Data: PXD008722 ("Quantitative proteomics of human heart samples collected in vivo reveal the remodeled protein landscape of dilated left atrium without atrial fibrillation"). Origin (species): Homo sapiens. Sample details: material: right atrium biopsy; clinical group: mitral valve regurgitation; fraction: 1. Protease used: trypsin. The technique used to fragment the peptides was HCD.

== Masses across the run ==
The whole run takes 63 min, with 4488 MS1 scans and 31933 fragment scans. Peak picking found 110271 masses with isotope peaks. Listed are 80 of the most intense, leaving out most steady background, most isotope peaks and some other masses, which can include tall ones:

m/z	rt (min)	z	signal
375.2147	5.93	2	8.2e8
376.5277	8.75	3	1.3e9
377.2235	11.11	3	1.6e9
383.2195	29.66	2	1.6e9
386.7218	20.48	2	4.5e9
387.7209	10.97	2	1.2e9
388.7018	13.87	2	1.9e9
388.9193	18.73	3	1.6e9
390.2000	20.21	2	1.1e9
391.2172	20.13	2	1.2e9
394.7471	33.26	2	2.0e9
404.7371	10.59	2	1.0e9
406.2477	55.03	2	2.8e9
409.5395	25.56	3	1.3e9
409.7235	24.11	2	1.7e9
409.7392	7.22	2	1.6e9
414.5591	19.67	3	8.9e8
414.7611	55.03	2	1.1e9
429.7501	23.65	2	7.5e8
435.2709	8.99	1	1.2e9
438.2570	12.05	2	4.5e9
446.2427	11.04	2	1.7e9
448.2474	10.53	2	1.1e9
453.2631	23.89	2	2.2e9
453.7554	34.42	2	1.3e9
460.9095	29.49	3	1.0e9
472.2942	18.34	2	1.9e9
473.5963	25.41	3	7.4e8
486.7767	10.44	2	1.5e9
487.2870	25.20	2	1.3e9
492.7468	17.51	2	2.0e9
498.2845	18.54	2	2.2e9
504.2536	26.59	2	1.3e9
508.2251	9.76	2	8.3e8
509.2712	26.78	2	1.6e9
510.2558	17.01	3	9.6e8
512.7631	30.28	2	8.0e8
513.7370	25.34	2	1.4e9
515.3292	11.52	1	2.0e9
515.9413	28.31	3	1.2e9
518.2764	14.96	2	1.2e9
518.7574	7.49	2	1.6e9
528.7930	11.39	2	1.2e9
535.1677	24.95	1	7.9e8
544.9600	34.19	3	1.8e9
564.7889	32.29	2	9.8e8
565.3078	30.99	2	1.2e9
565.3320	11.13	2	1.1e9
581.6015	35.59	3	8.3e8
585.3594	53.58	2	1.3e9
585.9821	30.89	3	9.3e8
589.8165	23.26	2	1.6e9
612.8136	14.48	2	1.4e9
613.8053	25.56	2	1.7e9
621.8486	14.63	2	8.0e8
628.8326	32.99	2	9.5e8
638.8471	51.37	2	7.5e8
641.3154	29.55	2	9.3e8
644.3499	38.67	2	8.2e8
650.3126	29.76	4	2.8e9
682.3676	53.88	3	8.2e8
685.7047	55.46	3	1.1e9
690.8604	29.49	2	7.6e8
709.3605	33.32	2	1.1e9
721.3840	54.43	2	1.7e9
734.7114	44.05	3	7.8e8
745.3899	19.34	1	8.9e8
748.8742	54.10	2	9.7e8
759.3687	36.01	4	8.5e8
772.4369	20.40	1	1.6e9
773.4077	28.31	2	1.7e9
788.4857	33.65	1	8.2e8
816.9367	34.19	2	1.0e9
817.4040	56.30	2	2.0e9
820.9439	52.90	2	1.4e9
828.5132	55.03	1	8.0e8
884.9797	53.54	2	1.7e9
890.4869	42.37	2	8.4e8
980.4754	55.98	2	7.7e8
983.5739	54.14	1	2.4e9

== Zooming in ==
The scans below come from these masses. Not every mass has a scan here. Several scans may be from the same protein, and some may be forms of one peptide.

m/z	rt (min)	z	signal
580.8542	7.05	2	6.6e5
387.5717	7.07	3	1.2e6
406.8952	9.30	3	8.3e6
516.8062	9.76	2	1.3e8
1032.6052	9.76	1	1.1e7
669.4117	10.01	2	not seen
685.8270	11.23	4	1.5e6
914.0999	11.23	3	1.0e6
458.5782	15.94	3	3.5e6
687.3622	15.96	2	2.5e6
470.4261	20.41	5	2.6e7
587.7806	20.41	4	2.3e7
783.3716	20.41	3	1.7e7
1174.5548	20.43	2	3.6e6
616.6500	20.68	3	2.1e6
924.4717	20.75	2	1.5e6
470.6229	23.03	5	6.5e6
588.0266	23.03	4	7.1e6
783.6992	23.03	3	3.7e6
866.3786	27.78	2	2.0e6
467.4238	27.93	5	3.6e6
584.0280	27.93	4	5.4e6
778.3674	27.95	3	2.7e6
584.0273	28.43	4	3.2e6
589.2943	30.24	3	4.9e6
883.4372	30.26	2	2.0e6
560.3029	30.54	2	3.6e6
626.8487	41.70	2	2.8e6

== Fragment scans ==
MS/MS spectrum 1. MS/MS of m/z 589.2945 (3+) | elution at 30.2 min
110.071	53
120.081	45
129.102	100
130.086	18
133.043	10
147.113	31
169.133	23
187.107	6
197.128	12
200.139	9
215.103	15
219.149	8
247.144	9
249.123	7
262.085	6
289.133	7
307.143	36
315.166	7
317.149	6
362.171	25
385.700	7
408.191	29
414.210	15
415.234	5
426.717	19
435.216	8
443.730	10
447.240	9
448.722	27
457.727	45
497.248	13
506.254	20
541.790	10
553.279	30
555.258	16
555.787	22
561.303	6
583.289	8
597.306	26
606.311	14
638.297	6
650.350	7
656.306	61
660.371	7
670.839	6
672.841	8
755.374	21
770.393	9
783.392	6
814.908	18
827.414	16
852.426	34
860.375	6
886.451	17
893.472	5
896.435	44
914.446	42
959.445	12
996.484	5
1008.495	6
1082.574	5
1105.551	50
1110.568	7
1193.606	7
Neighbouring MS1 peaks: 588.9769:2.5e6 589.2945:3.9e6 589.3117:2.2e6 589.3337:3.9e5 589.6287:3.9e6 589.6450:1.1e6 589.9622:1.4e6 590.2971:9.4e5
Ion assignments:
y1 +K: 147.113
y2 +C[Carbamidomethyl]: 307.143
y3 +T: 408.191
y4 +F: 555.258
y5 +T: 656.306
y6 +V: 755.374
y7 +P: 852.426
y7++: 426.717
y9 +GS: 996.484
y14++: 814.908
b6: 770.393
b6++: 385.700
b7 +G: 827.414
b7++: 414.210
b8 +S: 914.446
b8++: 457.727
b9++ +P: 506.254
b10 +V: 1110.568
b10++: 555.787
b11++ +T: 606.311
y1-H2O: 129.102
y1-NH3: 130.086
y2-H2O: 289.133
y5-H2O: 638.297
b8-H2O: 896.435
b8-H2O++: 448.722
b9-H2O++: 497.248
b11-H2O: 1193.606
b11-H2O++: 597.306
b12-H2O++: 670.839
a8: 886.451
a10: 1082.574
precursor-H2O+++: 583.289
internal PV-CO: 169.133
internal PV: 197.128
internal TF: 249.123
internal TC[Carbamidomethyl]: 262.085
imm H: 110.071
imm F: 120.081
imm C(cam): 133.043
Putative peptide: HFRVTEGSPVTFTC[Carbamidomethyl]K
Confidence: very high, 99%
Next best: nothing close

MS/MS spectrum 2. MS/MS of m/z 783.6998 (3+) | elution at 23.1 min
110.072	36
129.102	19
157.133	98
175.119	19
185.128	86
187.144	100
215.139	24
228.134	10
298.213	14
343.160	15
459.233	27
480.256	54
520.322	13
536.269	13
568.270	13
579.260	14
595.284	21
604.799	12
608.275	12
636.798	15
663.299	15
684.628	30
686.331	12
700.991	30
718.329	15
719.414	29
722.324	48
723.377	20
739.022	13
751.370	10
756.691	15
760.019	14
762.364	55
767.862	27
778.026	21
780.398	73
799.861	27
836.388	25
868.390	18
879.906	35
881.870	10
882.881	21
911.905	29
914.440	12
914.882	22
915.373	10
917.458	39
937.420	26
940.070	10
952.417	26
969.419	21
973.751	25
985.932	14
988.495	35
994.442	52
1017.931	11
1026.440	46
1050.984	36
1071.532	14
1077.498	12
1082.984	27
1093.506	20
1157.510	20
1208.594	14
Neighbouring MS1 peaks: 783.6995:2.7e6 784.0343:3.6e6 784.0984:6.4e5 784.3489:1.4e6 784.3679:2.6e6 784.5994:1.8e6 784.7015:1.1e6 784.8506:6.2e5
Ion assignments:
y1 +R: 175.119
y4 +FAS: 480.256
y5 +D: 595.284
y6 +K: 723.377
y7 +G: 780.398
y8 +H: 917.458
y8++: 459.233
y9 +A: 988.495
y10++ +M[Oxidation]: 568.270
y11++ +H: 636.798
y12++ +Y: 718.329
y13++ +Y: 799.861
y14++ +H: 868.390
y15++ +S: 911.905
y16++ +N[Deamidated]: 969.419
y17++ +N: 1026.440
y17+++: 684.628
y18++ +L: 1082.984
y18+++: 722.324
y19+++ +L: 760.019
b2 +AL: 185.128
b3 +L: 298.213
b7: 751.370
b8 +Y: 914.440
b9 +Y: 1077.498
y10-CH4SO: 1071.532
y10-CH4SO++: 536.269
y11-CH4SO: 1208.594
y11-CH4SO++: 604.799
y12-CH4SO++: 686.331
y13-CH4SO++: 767.862
y14-CH4SO++: 836.388
y15-CH4SO++: 879.906
y16-CH4SO++: 937.420
y17-CH4SO++: 994.442
y17-NH3++: 1017.931
y18-CH4SO++: 1050.984
a2: 157.133
precursor-CH4SO+++: 762.364
precursor-NH3+++: 778.026
internal LN: 228.134
internal LNN[Deamidated]: 343.160
imm H: 110.072
Putative peptide: ALLNN[Deamidated]SHYYHM[Oxidation]AHGKDFASR
Confidence: high, 95%
Next best: nothing close

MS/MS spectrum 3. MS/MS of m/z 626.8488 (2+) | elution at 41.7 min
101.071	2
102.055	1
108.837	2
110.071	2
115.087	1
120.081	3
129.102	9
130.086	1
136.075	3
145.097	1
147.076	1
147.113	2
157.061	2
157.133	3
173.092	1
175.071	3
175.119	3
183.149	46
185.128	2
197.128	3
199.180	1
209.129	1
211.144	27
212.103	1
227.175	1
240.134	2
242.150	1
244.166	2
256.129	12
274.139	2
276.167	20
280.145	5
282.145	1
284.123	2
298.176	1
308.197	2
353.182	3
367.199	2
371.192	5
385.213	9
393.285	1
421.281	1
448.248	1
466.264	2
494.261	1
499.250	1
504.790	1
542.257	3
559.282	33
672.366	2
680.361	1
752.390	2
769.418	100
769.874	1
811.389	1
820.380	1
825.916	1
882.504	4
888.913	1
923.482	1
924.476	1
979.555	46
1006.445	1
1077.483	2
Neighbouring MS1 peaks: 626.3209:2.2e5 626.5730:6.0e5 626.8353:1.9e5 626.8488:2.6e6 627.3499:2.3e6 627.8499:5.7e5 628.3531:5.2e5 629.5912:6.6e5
Ion assignments:
y1 +R: 175.119
y2 +T: 276.167
y5 +PAD: 559.282
y6 +I: 672.366
y7 +P: 769.418
y7++: 385.213
y8 +I: 882.504
y9 +P: 979.555
b2 +SS: 175.071
b3 +V: 274.139
b4 +P: 371.192
y5-NH3: 542.257
y7-NH3: 752.390
b2-H2O: 157.061
b3-H2O: 256.129
b4-H2O: 353.182
b5-H2O: 466.264
a2: 147.076
internal PI-CO: 183.149
internal VP: 197.128
internal PI: 211.144
internal PAD: 284.123
internal PIP: 308.197
internal PIPI: 421.281
internal PIPAD: 494.261
Putative peptide: SSVPIPIPADTR
Confidence: very high, 99%
Next best: nothing close

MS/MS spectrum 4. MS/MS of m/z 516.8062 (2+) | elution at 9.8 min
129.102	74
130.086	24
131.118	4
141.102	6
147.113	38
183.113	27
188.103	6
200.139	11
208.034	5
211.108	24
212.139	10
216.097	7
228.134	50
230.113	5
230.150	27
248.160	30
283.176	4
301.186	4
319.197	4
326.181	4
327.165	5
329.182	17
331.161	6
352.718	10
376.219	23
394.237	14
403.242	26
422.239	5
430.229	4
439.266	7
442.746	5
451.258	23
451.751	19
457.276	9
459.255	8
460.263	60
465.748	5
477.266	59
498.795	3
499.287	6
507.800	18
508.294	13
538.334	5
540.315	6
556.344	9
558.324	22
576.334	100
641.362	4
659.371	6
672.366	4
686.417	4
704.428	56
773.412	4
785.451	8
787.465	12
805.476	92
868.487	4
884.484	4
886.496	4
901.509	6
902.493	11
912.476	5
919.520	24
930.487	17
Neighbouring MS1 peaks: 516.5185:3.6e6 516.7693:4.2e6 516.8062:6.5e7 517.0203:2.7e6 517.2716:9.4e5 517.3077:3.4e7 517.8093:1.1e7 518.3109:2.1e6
Ion assignments:
y1 +K: 147.113
y2 +T: 248.160
y3 +A: 319.197
y4 +G: 376.219
y5 +T: 477.266
y6 +V: 576.334
y7 +K: 704.428
y7++: 352.718
y8 +T: 805.476
y8++: 403.242
y9 +N: 919.520
y9++: 460.263
b2 +LN: 228.134
b3 +T: 329.182
b4 +K: 457.276
b5 +V: 556.344
b8 +TGA: 785.451
b9 +T: 886.496
y1-H2O: 129.102
y1-NH3: 130.086
y2-H2O: 230.150
y5-H2O: 459.255
y6-H2O: 558.324
y7-H2O: 686.417
y8-H2O: 787.465
y8-H2O++: 394.237
y9-H2O: 901.509
y9-NH3: 902.493
y9-H2O++: 451.258
y9-NH3++: 451.751
b2-NH3: 211.108
b4-H2O: 439.266
b5-H2O: 538.334
b9-H2O: 868.487
a2: 200.139
a3: 301.186
precursor-H2O++: 507.800
precursor-NH3++: 508.294
internal NT-CO: 188.103
internal NT: 216.097
internal TGA: 230.113
internal TGAT: 331.161
Putative peptide: LNTKVTGATK
Confidence: very high, 99%
Next best: nothing close

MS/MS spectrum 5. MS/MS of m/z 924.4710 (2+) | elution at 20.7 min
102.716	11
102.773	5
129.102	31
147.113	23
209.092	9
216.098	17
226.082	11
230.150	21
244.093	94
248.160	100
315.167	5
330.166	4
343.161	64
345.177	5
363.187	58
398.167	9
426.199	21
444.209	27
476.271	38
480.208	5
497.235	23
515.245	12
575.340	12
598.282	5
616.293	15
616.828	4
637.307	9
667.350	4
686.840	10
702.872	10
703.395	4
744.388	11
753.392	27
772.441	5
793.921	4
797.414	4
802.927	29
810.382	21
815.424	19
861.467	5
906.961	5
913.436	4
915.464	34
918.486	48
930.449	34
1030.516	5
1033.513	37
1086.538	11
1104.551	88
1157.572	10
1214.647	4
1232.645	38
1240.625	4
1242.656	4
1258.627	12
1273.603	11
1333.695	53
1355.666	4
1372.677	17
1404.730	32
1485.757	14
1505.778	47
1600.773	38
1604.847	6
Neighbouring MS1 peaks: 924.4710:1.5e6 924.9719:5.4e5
Ion assignments:
y1 +K: 147.113
y2 +T: 248.160
y3 +D: 363.187
y4 +I: 476.271
y5 +V: 575.340
y6 +Q: 703.395
y8 +GT: 861.467
y9 +G: 918.486
y10 +D: 1033.513
y11 +A: 1104.551
y12 +K: 1232.645
y12++: 616.828
y13 +T: 1333.695
y13++: 667.350
y14 +A: 1404.730
y14++: 702.872
y15 +T: 1505.778
y15++: 753.392
y16 +V: 1604.847
y16++: 802.927
b2 +N[Deamidated]Q: 244.093
b3 +V: 343.161
b4 +T: 444.209
b5 +A: 515.245
b6 +T: 616.293
b7 +K: 744.388
b8 +A: 815.424
b9 +D: 930.449
b13: 1273.603
b13++: 637.307
b14 +V: 1372.677
b14++: 686.840
b15 +I: 1485.757
b16 +D: 1600.773
y1-H2O: 129.102
y2-H2O: 230.150
y3-H2O: 345.177
y11-H2O: 1086.538
y12-H2O: 1214.647
y16-H2O++: 793.921
b2-H2O: 226.082
b4-H2O: 426.199
b5-H2O: 497.235
b6-H2O: 598.282
b8-H2O: 797.414
a2: 216.098
a3: 315.167
precursor-H2O++: 915.464
internal IDT: 330.166
Putative peptide: N[Deamidated]QVTATKADGGTQVIDTK
Confidence: high, 85%
Next best: NQ[Deamidated]VTATKADGGTQVIDTK [very low, 15%]
The site of the modification is ambiguous.

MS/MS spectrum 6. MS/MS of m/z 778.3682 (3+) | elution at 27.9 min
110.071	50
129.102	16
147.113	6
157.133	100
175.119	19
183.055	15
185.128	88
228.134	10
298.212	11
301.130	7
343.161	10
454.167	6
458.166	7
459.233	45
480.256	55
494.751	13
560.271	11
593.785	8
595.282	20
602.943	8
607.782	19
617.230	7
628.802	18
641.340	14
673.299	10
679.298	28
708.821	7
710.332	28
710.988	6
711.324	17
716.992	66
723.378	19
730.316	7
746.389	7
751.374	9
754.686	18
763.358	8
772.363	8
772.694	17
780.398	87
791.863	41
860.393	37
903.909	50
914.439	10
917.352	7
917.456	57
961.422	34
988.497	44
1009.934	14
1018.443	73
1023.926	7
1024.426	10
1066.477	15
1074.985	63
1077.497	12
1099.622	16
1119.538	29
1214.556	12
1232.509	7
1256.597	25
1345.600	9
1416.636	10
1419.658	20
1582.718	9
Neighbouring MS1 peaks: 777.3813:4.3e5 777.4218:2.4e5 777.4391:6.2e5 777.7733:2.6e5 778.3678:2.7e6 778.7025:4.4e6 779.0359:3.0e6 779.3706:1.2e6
Against scan 2, this peptide measures about 15.99 Da lighter. Recurring here: that scan's y1, y4, y5, y6, y7, y8, y8++ and y9. Moved by the same mass, divided by the ion's charge: scan 2's y10++ to 560.271, y11++ to 628.802, y12++ to 710.332, y13++ to 791.863, y14++ to 860.393.
Ion assignments:
y1 +R: 175.119
y4 +FAS: 480.256
y5 +D: 595.282
y6 +K: 723.378
y7 +G: 780.398
y8 +H: 917.456
y8++: 459.233
y9 +A: 988.497
y9++: 494.751
y10 +M: 1119.538
y10++: 560.271
y11 +H: 1256.597
y11++: 628.802
y12 +Y: 1419.658
y12++: 710.332
y13 +Y: 1582.718
y13++: 791.863
y14++ +H: 860.393
y15++ +S: 903.909
y16++ +N[Deamidated]: 961.422
y17++ +N: 1018.443
y17+++: 679.298
y18++ +L: 1074.985
y18+++: 716.992
y19+++ +L: 754.686
b2 +AL: 185.128
b3 +L: 298.212
b7: 751.374
b8 +Y: 914.439
b9 +Y: 1077.497
b10 +H: 1214.556
b10++: 607.782
b11 +M: 1345.600
b11++: 673.299
b12 +A: 1416.636
b12++: 708.821
y17-NH3++: 1009.934
y18-NH3++: 1066.477
a2: 157.133
precursor-H2O+++: 772.363
precursor-NH3+++: 772.694
internal LN: 228.134
internal HY: 301.130
internal LNN[Deamidated]: 343.161
internal NN[Deamidated]SH: 454.167
imm H: 110.071
Putative peptide: ALLNN[Deamidated]SHYYHMAHGKDFASR
Confidence: high, 95%
Next best: nothing close

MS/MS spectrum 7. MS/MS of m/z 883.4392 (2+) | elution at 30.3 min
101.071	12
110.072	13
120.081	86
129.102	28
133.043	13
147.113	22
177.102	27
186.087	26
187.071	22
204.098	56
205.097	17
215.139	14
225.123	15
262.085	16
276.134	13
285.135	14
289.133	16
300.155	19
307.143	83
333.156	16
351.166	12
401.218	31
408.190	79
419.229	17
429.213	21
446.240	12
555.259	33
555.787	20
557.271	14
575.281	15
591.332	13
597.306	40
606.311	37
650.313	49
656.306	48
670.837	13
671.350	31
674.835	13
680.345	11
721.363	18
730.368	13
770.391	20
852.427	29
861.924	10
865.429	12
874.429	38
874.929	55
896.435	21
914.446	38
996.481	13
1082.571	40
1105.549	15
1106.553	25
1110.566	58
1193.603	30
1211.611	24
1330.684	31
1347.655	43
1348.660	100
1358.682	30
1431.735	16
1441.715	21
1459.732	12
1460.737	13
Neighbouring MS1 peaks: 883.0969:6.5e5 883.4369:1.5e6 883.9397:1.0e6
The same neutral mass as scan 1, in a different charge state and at about the same time. Recurring here: scan 1's b11++, y1, y2, y3, y4, y5, y7 and y9.
Ion assignments:
y1 +K: 147.113
y2 +C[Carbamidomethyl]: 307.143
y3 +T: 408.190
y4 +F: 555.259
y5 +T: 656.306
y7 +PV: 852.427
y9 +GS: 996.481
b2 +HF: 285.135
b6: 770.391
b8 +GS: 914.446
b10 +PV: 1110.566
b10++: 555.787
b11 +T: 1211.611
b11++: 606.311
b12 +F: 1358.682
b13 +T: 1459.732
b13++: 730.368
y1-H2O: 129.102
y2-H2O: 289.133
b8-H2O: 896.435
b11-H2O: 1193.603
b11-H2O++: 597.306
b12-H2O++: 670.837
b13-H2O: 1441.715
b13-H2O++: 721.363
a10: 1082.571
a12: 1330.684
a13: 1431.735
precursor-H2O++: 874.429
precursor-NH3++: 874.929
internal EG: 187.071
internal TC[Carbamidomethyl]: 262.085
imm H: 110.072
imm F: 120.081
imm C(cam): 133.043
b13 isotope: 1460.737
Putative peptide: HFRVTEGSPVTFTC[Carbamidomethyl]K
Confidence: very high, 99%
Next best: nothing close

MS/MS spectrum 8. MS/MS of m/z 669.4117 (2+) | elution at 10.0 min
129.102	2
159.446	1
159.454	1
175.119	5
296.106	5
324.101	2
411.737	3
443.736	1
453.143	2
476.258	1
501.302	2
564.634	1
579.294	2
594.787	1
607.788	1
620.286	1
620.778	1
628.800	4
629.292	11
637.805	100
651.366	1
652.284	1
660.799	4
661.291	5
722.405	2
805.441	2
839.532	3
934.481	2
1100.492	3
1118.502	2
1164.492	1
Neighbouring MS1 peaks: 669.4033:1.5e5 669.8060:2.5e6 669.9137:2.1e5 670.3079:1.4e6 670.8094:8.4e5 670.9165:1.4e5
Ion assignments:
y4: 501.302
y7 +PLK: 839.532
y1-H2O: 129.102
Putative peptide: KEQIPLKPKEK
Confidence: low, 60%
Next best: nothing close

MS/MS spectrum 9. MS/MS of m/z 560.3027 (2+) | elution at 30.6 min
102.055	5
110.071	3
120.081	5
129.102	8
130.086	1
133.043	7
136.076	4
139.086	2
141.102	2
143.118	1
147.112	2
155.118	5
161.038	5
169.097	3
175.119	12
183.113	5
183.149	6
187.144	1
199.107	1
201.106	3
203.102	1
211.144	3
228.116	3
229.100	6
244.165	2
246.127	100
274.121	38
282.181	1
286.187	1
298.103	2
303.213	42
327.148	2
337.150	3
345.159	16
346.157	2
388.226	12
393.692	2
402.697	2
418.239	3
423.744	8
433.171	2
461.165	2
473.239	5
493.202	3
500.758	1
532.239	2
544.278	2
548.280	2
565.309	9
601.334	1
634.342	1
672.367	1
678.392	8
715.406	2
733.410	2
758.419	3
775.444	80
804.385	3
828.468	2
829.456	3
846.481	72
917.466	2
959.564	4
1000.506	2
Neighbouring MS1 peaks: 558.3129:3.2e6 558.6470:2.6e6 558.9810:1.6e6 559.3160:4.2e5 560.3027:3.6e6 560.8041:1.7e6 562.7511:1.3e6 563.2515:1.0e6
Ion assignments:
y1 +R: 175.119
y2 +K: 303.213
y3 +D: 418.239
y4 +F: 565.309
y5 +I: 678.392
y6 +P: 775.444
y6++: 388.226
y7 +A: 846.481
y7++: 423.744
y8 +I: 959.564
b2 +C[Carbamidomethyl]I: 274.121
b3 +A: 345.159
y2-NH3: 286.187
y4-NH3: 548.280
y6-NH3: 758.419
y7-H2O: 828.468
y7-NH3: 829.456
b3-H2O: 327.148
a1: 133.043
a2: 246.127
internal AP-CO: 141.102
internal AP: 169.097
internal PI-CO: 183.149
internal PI: 211.144
internal IAP: 282.181
internal PIFD: 473.239
internal PIFDK: 601.334
imm F: 120.081
Putative peptide: C[Carbamidomethyl]IAPIFDKR
Confidence: very high, 99%
Next best: nothing close

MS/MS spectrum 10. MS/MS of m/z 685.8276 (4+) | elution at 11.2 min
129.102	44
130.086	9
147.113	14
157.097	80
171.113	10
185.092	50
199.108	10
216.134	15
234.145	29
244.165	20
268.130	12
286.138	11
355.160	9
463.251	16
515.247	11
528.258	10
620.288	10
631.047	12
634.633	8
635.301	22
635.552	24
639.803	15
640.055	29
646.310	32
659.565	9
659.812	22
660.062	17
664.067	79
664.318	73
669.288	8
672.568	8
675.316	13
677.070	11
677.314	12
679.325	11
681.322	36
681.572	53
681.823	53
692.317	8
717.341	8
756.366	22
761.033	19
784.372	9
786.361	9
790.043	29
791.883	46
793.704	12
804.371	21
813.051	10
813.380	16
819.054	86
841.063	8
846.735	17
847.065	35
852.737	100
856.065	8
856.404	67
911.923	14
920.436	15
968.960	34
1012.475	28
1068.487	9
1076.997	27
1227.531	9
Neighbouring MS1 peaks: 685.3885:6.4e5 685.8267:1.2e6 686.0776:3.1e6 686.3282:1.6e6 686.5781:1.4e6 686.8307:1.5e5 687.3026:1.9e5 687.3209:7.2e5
Ion assignments:
y1 +K: 147.113
y2 +S: 234.145
y4 +TQ: 463.251
y6 +SE: 679.325
y10: 1227.531
y11++ +R: 692.317
y12++ +K: 756.366
y13++ +A: 791.883
y13+++: 528.258
y14++ +E: 856.404
y15++ +Q: 920.436
y16++ +P: 968.960
y16+++: 646.310
y17++ +S: 1012.475
y17+++: 675.316
y18++ +E: 1076.997
y19+++ +K: 761.033
y20+++ +S: 790.043
y21+++ +S: 819.054
y22+++ +T: 852.737
y22++++: 639.803
y23++++ +P: 664.067
b2 +SP: 185.092
b3 +T: 286.138
b7: 717.341
b8 +S: 804.371
b10++ +PQ: 515.247
b21+++: 793.704
y1-H2O: 129.102
y1-NH3: 130.086
y2-H2O: 216.134
y15-NH3++: 911.923
y18-NH3++: 1068.487
b3-H2O: 268.130
b4-H2O: 355.160
b8-H2O: 786.361
a2: 157.097
precursor-H2O++++: 681.322
precursor-NH3++++: 681.572
internal PT-CO: 171.113
internal PT: 199.108
y22++++ isotope: 640.055
y23++++ isotope: 664.318
precursor-NH3++++ isotope: 681.823
Putative peptide: SPTSSKESPQEAKRPQYC[Carbamidomethyl]SETQSK
Confidence: very high, 99%
Next best: nothing close

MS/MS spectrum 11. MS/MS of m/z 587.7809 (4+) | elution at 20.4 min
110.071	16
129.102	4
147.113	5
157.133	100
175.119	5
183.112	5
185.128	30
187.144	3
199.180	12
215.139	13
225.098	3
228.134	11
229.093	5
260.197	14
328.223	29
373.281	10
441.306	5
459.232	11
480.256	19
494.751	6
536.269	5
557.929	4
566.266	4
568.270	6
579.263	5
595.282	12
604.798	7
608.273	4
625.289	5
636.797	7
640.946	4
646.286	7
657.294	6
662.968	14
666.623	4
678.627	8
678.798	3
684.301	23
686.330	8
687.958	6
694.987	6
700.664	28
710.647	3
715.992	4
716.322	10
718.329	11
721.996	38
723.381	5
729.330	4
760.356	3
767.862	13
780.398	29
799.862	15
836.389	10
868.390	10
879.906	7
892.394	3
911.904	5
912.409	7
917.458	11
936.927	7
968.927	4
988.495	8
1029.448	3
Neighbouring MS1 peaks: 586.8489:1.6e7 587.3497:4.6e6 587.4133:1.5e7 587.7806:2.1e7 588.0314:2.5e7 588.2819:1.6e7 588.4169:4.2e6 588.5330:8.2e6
Against scan 2, this peptide measures about 0.98 Da lighter. Recurring here: scan 2's y8++, y9, y10++, y11++, y12++, y13++, y14++ and y15++. Shifted by that mass, divided by the ion's charge: scan 2's y16++ to 968.927, y17+++ to 684.301, y18+++ to 721.996.
Ion assignments:
y1 +R: 175.119
y4 +FAS: 480.256
y5 +D: 595.282
y6 +K: 723.381
y7 +G: 780.398
y8 +H: 917.458
y8++: 459.232
y9 +A: 988.495
y9++: 494.751
y10++ +M[Oxidation]: 568.270
y11++ +H: 636.797
y12++ +Y: 718.329
y13++ +Y: 799.862
y14++ +H: 868.390
y14+++: 579.263
y15++ +S: 911.904
y15+++: 608.273
y16++ +N: 968.927
y16+++: 646.286
y17+++ +N: 684.301
y18+++ +L: 721.996
b2 +AL: 185.128
b12++: 716.322
y10-CH4SO++: 536.269
y11-CH4SO++: 604.798
y12-CH4SO++: 686.330
y13-CH4SO++: 767.862
y14-CH4SO++: 836.389
y15-CH4SO++: 879.906
y16-CH4SO++: 936.927
a2: 157.133
internal SH: 225.098
internal LN: 228.134
internal NN: 229.093
imm H: 110.071
y15++ isotope: 912.409
Putative peptide: ALLNNSHYYHM[Oxidation]AHGKDFASR
Confidence: very high, 99%
Next best: nothing close

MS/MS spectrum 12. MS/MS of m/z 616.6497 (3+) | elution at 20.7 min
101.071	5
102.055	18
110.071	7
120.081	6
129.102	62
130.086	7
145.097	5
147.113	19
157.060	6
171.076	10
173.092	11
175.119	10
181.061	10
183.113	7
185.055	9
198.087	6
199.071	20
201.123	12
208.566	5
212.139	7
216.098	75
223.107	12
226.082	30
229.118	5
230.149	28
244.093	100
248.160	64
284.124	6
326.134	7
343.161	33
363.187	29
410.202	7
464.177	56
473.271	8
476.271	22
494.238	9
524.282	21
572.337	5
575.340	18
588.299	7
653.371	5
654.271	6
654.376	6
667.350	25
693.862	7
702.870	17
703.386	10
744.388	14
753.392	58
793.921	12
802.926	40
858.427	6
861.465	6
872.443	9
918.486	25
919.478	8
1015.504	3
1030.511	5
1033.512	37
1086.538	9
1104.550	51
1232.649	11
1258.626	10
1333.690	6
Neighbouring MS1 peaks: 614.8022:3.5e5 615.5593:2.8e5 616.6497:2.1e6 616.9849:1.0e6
Same neutral mass as scan 5, in a different charge state and at about the same time. A modification may sit on another residue here, which would move the fragments between the two sites. Shared peaks include scan 5's y10, y11, y12, y13, y13++, y14++, y15++ and y16++.
Ion assignments:
y1 +K: 147.113
y2 +T: 248.160
y3 +D: 363.187
y4 +I: 476.271
y5 +V: 575.340
y8 +GTQ: 861.465
y9 +G: 918.486
y10 +D: 1033.512
y11 +A: 1104.550
y12 +K: 1232.649
y13 +T: 1333.690
y13++: 667.350
y14++ +A: 702.870
y15++ +T: 753.392
y16++ +V: 802.926
b2 +NQ[Deamidated]: 244.093
b3 +V: 343.161
b7: 744.388
b10++ +ADG: 494.238
y1-H2O: 129.102
y1-NH3: 130.086
y2-H2O: 230.149
y3-H2O++: 173.092
y10-H2O: 1015.504
y11-H2O: 1086.538
y14-H2O++: 693.862
y16-H2O++: 793.921
b2-H2O: 226.082
b3-NH3: 326.134
a2: 216.098
internal VT-H2O: 183.113
internal VT: 201.123
internal Q[Deamidated]V: 229.118
imm Q: 101.071
Putative peptide: NQ[Deamidated]VTATKADGGTQVIDTK
Confidence: low, 60%
Next best: N[Deamidated]QVTATKADGGTQVIDTK [low, 40%]
The site of the modification is ambiguous.

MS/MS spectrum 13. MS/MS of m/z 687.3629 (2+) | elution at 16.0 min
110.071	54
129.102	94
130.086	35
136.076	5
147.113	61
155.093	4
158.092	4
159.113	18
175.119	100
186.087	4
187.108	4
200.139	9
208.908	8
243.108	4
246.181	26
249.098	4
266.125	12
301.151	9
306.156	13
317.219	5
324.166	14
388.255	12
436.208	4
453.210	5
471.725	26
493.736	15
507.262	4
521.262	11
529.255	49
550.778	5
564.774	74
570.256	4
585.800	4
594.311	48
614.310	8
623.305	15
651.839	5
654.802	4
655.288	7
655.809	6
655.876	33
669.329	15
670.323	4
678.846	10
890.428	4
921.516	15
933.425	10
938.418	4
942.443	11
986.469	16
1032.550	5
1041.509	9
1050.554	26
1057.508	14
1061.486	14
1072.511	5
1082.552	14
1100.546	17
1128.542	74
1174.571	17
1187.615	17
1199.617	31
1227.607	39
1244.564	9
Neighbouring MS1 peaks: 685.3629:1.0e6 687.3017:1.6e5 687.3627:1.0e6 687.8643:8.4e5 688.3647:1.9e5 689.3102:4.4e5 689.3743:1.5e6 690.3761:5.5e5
Ion assignments:
y1 +K: 147.113
y2 +V: 246.181
y3 +A: 317.219
y4 +A: 388.255
y8: 921.516
y9 +E: 1050.554
y10 +H: 1187.615
y10++: 594.311
b2 +SV: 187.108
b3 +H: 324.166
b4 +E: 453.210
b8: 986.469
b8++: 493.736
b9 +A: 1057.508
b9++: 529.255
b10 +A: 1128.542
b10++: 564.774
b11 +V: 1227.607
b11++: 614.310
y1-H2O: 129.102
y1-NH3: 130.086
y9-H2O: 1032.550
y10-NH3++: 585.800
b3-H2O: 306.156
a2: 159.113
a10: 1100.546
a11: 1199.617
precursor-NH3++: 678.846
imm H: 110.071
Putative peptide: SVHETRFEAAVK
Confidence: very high, 99%
Next best: nothing close

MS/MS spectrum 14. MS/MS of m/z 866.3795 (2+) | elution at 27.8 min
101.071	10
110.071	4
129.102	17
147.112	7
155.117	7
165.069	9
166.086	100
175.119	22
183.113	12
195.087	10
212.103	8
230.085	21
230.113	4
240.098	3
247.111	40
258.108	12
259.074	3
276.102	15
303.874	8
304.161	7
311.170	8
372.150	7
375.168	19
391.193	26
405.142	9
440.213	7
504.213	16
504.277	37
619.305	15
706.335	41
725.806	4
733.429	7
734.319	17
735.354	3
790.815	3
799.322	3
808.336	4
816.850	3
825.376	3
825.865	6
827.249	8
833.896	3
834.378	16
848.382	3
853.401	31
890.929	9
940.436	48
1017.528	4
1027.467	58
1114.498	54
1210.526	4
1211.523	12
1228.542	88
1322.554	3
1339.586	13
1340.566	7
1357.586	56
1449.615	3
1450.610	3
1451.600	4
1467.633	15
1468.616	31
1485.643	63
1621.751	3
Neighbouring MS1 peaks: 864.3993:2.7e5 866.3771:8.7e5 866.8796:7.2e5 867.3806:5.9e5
Ion assignments:
y1 +R: 175.119
y2 +E: 304.161
y3 +S: 391.193
y4 +L: 504.277
y5 +D: 619.305
y6 +S: 706.335
y7 +F: 853.401
y8 +S: 940.436
y9 +S: 1027.467
y10 +S: 1114.498
y11 +N: 1228.542
y12 +E: 1357.586
y13 +Q: 1485.643
y14++ +M[Oxidation]: 816.850
b2 +VM[Oxidation]: 247.111
b3 +Q: 375.168
b4 +E: 504.213
y11-H2O: 1210.526
y11-NH3: 1211.523
y12-H2O: 1339.586
y12-NH3: 1340.566
y13-H2O: 1467.633
y13-NH3: 1468.616
y13-H2O++: 734.319
y14-NH3++: 808.336
b2-CH4SO: 183.113
b3-CH4SO: 311.170
b4-CH4SO: 440.213
precursor-CH4SO++: 834.378
internal QE-CO: 230.113
internal QE-H2O: 240.098
internal QE: 258.108
internal M[Oxidation]Q: 276.102
internal QEN: 372.150
internal M[Oxidation]QE: 405.142
imm Q: 101.071
Putative peptide: VM[Oxidation]QENSSSFSDLSER
Confidence: very high, 99%
Next best: nothing close

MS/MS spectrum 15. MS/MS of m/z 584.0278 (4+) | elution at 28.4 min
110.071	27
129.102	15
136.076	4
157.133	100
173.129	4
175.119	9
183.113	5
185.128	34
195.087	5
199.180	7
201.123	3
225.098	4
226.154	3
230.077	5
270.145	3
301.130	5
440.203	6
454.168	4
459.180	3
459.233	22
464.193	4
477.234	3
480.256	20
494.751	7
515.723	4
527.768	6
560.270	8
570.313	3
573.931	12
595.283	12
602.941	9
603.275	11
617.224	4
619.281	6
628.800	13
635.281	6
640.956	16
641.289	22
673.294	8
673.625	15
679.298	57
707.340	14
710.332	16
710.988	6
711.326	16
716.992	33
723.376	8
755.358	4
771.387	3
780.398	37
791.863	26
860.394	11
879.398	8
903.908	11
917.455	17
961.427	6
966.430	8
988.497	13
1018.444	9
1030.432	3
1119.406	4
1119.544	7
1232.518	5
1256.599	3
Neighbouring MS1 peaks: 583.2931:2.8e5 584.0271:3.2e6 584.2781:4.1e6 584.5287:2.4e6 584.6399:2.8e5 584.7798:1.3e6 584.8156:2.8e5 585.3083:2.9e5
The same neutral mass as scan 6, at another charge and at about the same time. Shared peaks include that scan's y12++, y13++, y14++, y15++, y16++, y17++, y17+++ and y18+++.
Ion assignments:
y1 +R: 175.119
y4 +FAS: 480.256
y5 +D: 595.283
y6 +K: 723.376
y7 +G: 780.398
y8 +H: 917.455
y8++: 459.233
y9 +A: 988.497
y9++: 494.751
y10 +M: 1119.544
y10++: 560.270
y11 +H: 1256.599
y11++: 628.800
y12++ +Y: 710.332
y13++ +Y: 791.863
y14++ +H: 860.394
y14+++: 573.931
y15++ +S: 903.908
y15+++: 602.941
y16++ +N[Deamidated]: 961.427
y16+++: 641.289
y17++ +N: 1018.444
y17+++: 679.298
y18+++ +L: 716.992
b2 +AL: 185.128
a2: 157.133
internal HG: 195.087
internal SH: 225.098
internal NN[Deamidated]: 230.077
internal HY: 301.130
internal NN[Deamidated]SH: 454.168
internal HYY: 464.193
imm H: 110.071
imm Y: 136.076
y15+++ isotope: 603.275
Putative peptide: ALLNN[Deamidated]SHYYHMAHGKDFASR
Confidence: moderate, 80%
Next best: ALLN[Deamidated]NSHYYHMAHGKDFASR [very low, 15%]
The site of the modification is ambiguous.

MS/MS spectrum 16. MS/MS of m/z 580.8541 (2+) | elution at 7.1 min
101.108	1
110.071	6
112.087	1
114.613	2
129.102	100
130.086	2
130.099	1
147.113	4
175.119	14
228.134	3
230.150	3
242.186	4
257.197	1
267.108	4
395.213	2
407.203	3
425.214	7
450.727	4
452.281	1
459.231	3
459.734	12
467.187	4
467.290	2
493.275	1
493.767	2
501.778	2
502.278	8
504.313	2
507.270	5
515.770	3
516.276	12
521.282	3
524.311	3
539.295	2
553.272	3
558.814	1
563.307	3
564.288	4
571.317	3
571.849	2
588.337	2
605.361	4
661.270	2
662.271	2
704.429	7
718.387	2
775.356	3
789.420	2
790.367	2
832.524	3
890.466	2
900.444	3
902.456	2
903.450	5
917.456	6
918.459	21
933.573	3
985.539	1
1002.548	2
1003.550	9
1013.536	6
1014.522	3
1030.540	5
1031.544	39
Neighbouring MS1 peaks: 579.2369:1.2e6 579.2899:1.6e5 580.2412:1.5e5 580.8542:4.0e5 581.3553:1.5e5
Against scan 4, this peptide measures about 128.10 Da heavier. The peaks in common include scan 4's b2 and y1. Moved by the same mass: that scan's y4 to 504.313 (y5 here), y5 to 605.361 (y6 here), y6 to 704.429 (y7 here), y7 to 832.524 (y8 here), y8 to 933.573 (y9 here).
Ion assignments:
y1 +K: 147.113
y5: 504.313
y6 +T: 605.361
y7 +V: 704.429
y8 +K: 832.524
y9 +T: 933.573
y9++: 467.290
y10++ +N: 524.311
b2 +LN: 228.134
y1-H2O: 129.102
y1-NH3: 130.086
y2-H2O: 257.197
y6-NH3: 588.337
precursor-H2O++: 571.849
imm K: 101.108
Putative peptide: LNTKVTGATKK
Confidence: high, 90%
Next best: nothing close

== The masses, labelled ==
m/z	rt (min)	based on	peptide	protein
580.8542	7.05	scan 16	LNTKVTGATKK	DLD
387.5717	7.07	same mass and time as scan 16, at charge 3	LNTKVTGATKK	DLD
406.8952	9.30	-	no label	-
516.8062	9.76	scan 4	LNTKVTGATK	DLD
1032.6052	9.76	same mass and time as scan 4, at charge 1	LNTKVTGATK	DLD
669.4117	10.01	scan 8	KEQIPLKPKEK (uncertain)	MTIF2, if the peptide is right
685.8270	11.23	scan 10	SPTSSKESPQEAKRPQYC[Carbamidomethyl]SETQSK	MYPN
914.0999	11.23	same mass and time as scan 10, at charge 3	SPTSSKESPQEAKRPQYC[Carbamidomethyl]SETQSK	MYPN
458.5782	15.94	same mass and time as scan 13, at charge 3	SVHETRFEAAVK	ACBD5
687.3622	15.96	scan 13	SVHETRFEAAVK	ACBD5
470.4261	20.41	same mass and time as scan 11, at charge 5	ALLNNSHYYHM[Oxidation]AHGKDFASR	DLD
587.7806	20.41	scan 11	ALLNNSHYYHM[Oxidation]AHGKDFASR	DLD
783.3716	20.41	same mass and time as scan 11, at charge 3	ALLNNSHYYHM[Oxidation]AHGKDFASR	DLD
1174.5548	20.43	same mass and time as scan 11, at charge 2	ALLNNSHYYHM[Oxidation]AHGKDFASR	DLD
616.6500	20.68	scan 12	NQ[Deamidated]VTATKADGGTQVIDTK (site uncertain)	DLD
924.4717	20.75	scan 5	N[Deamidated]QVTATKADGGTQVIDTK (site uncertain)	DLD
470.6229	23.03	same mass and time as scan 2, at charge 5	ALLNN[Deamidated]SHYYHM[Oxidation]AHGKDFASR	DLD
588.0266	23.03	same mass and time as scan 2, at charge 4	ALLNN[Deamidated]SHYYHM[Oxidation]AHGKDFASR	DLD
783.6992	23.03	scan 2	ALLNN[Deamidated]SHYYHM[Oxidation]AHGKDFASR	DLD
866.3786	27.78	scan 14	VM[Oxidation]QENSSSFSDLSER	MYPN
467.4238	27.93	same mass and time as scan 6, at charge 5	ALLNN[Deamidated]SHYYHMAHGKDFASR	DLD
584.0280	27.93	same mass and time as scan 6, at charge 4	ALLNN[Deamidated]SHYYHMAHGKDFASR	DLD
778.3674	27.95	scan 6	ALLNN[Deamidated]SHYYHMAHGKDFASR	DLD
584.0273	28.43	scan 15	ALLNN[Deamidated]SHYYHMAHGKDFASR (site uncertain)	DLD
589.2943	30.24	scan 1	HFRVTEGSPVTFTC[Carbamidomethyl]K	MYPN
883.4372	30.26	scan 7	HFRVTEGSPVTFTC[Carbamidomethyl]K	MYPN
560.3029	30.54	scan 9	C[Carbamidomethyl]IAPIFDKR	MYPN
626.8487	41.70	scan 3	SSVPIPIPADTR	MYPN

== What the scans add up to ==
- Scans 1, 3, 7, 9, 10 and 14: 5 peptides of Myopalladin (MYPN, Q86TC9). These scans cover residues 124-147, 191-205, 209-220, 942-950 and 953-967 of its 1320 residues.
- Scans 2, 4, 5, 6, 11, 12, 15 and 16: 4 peptides of Dihydrolipoyl dehydrogenase, mitochondrial (DLD, P09622). These scans cover residues 90-109, 160-177 and 274-284 of its 509 residues.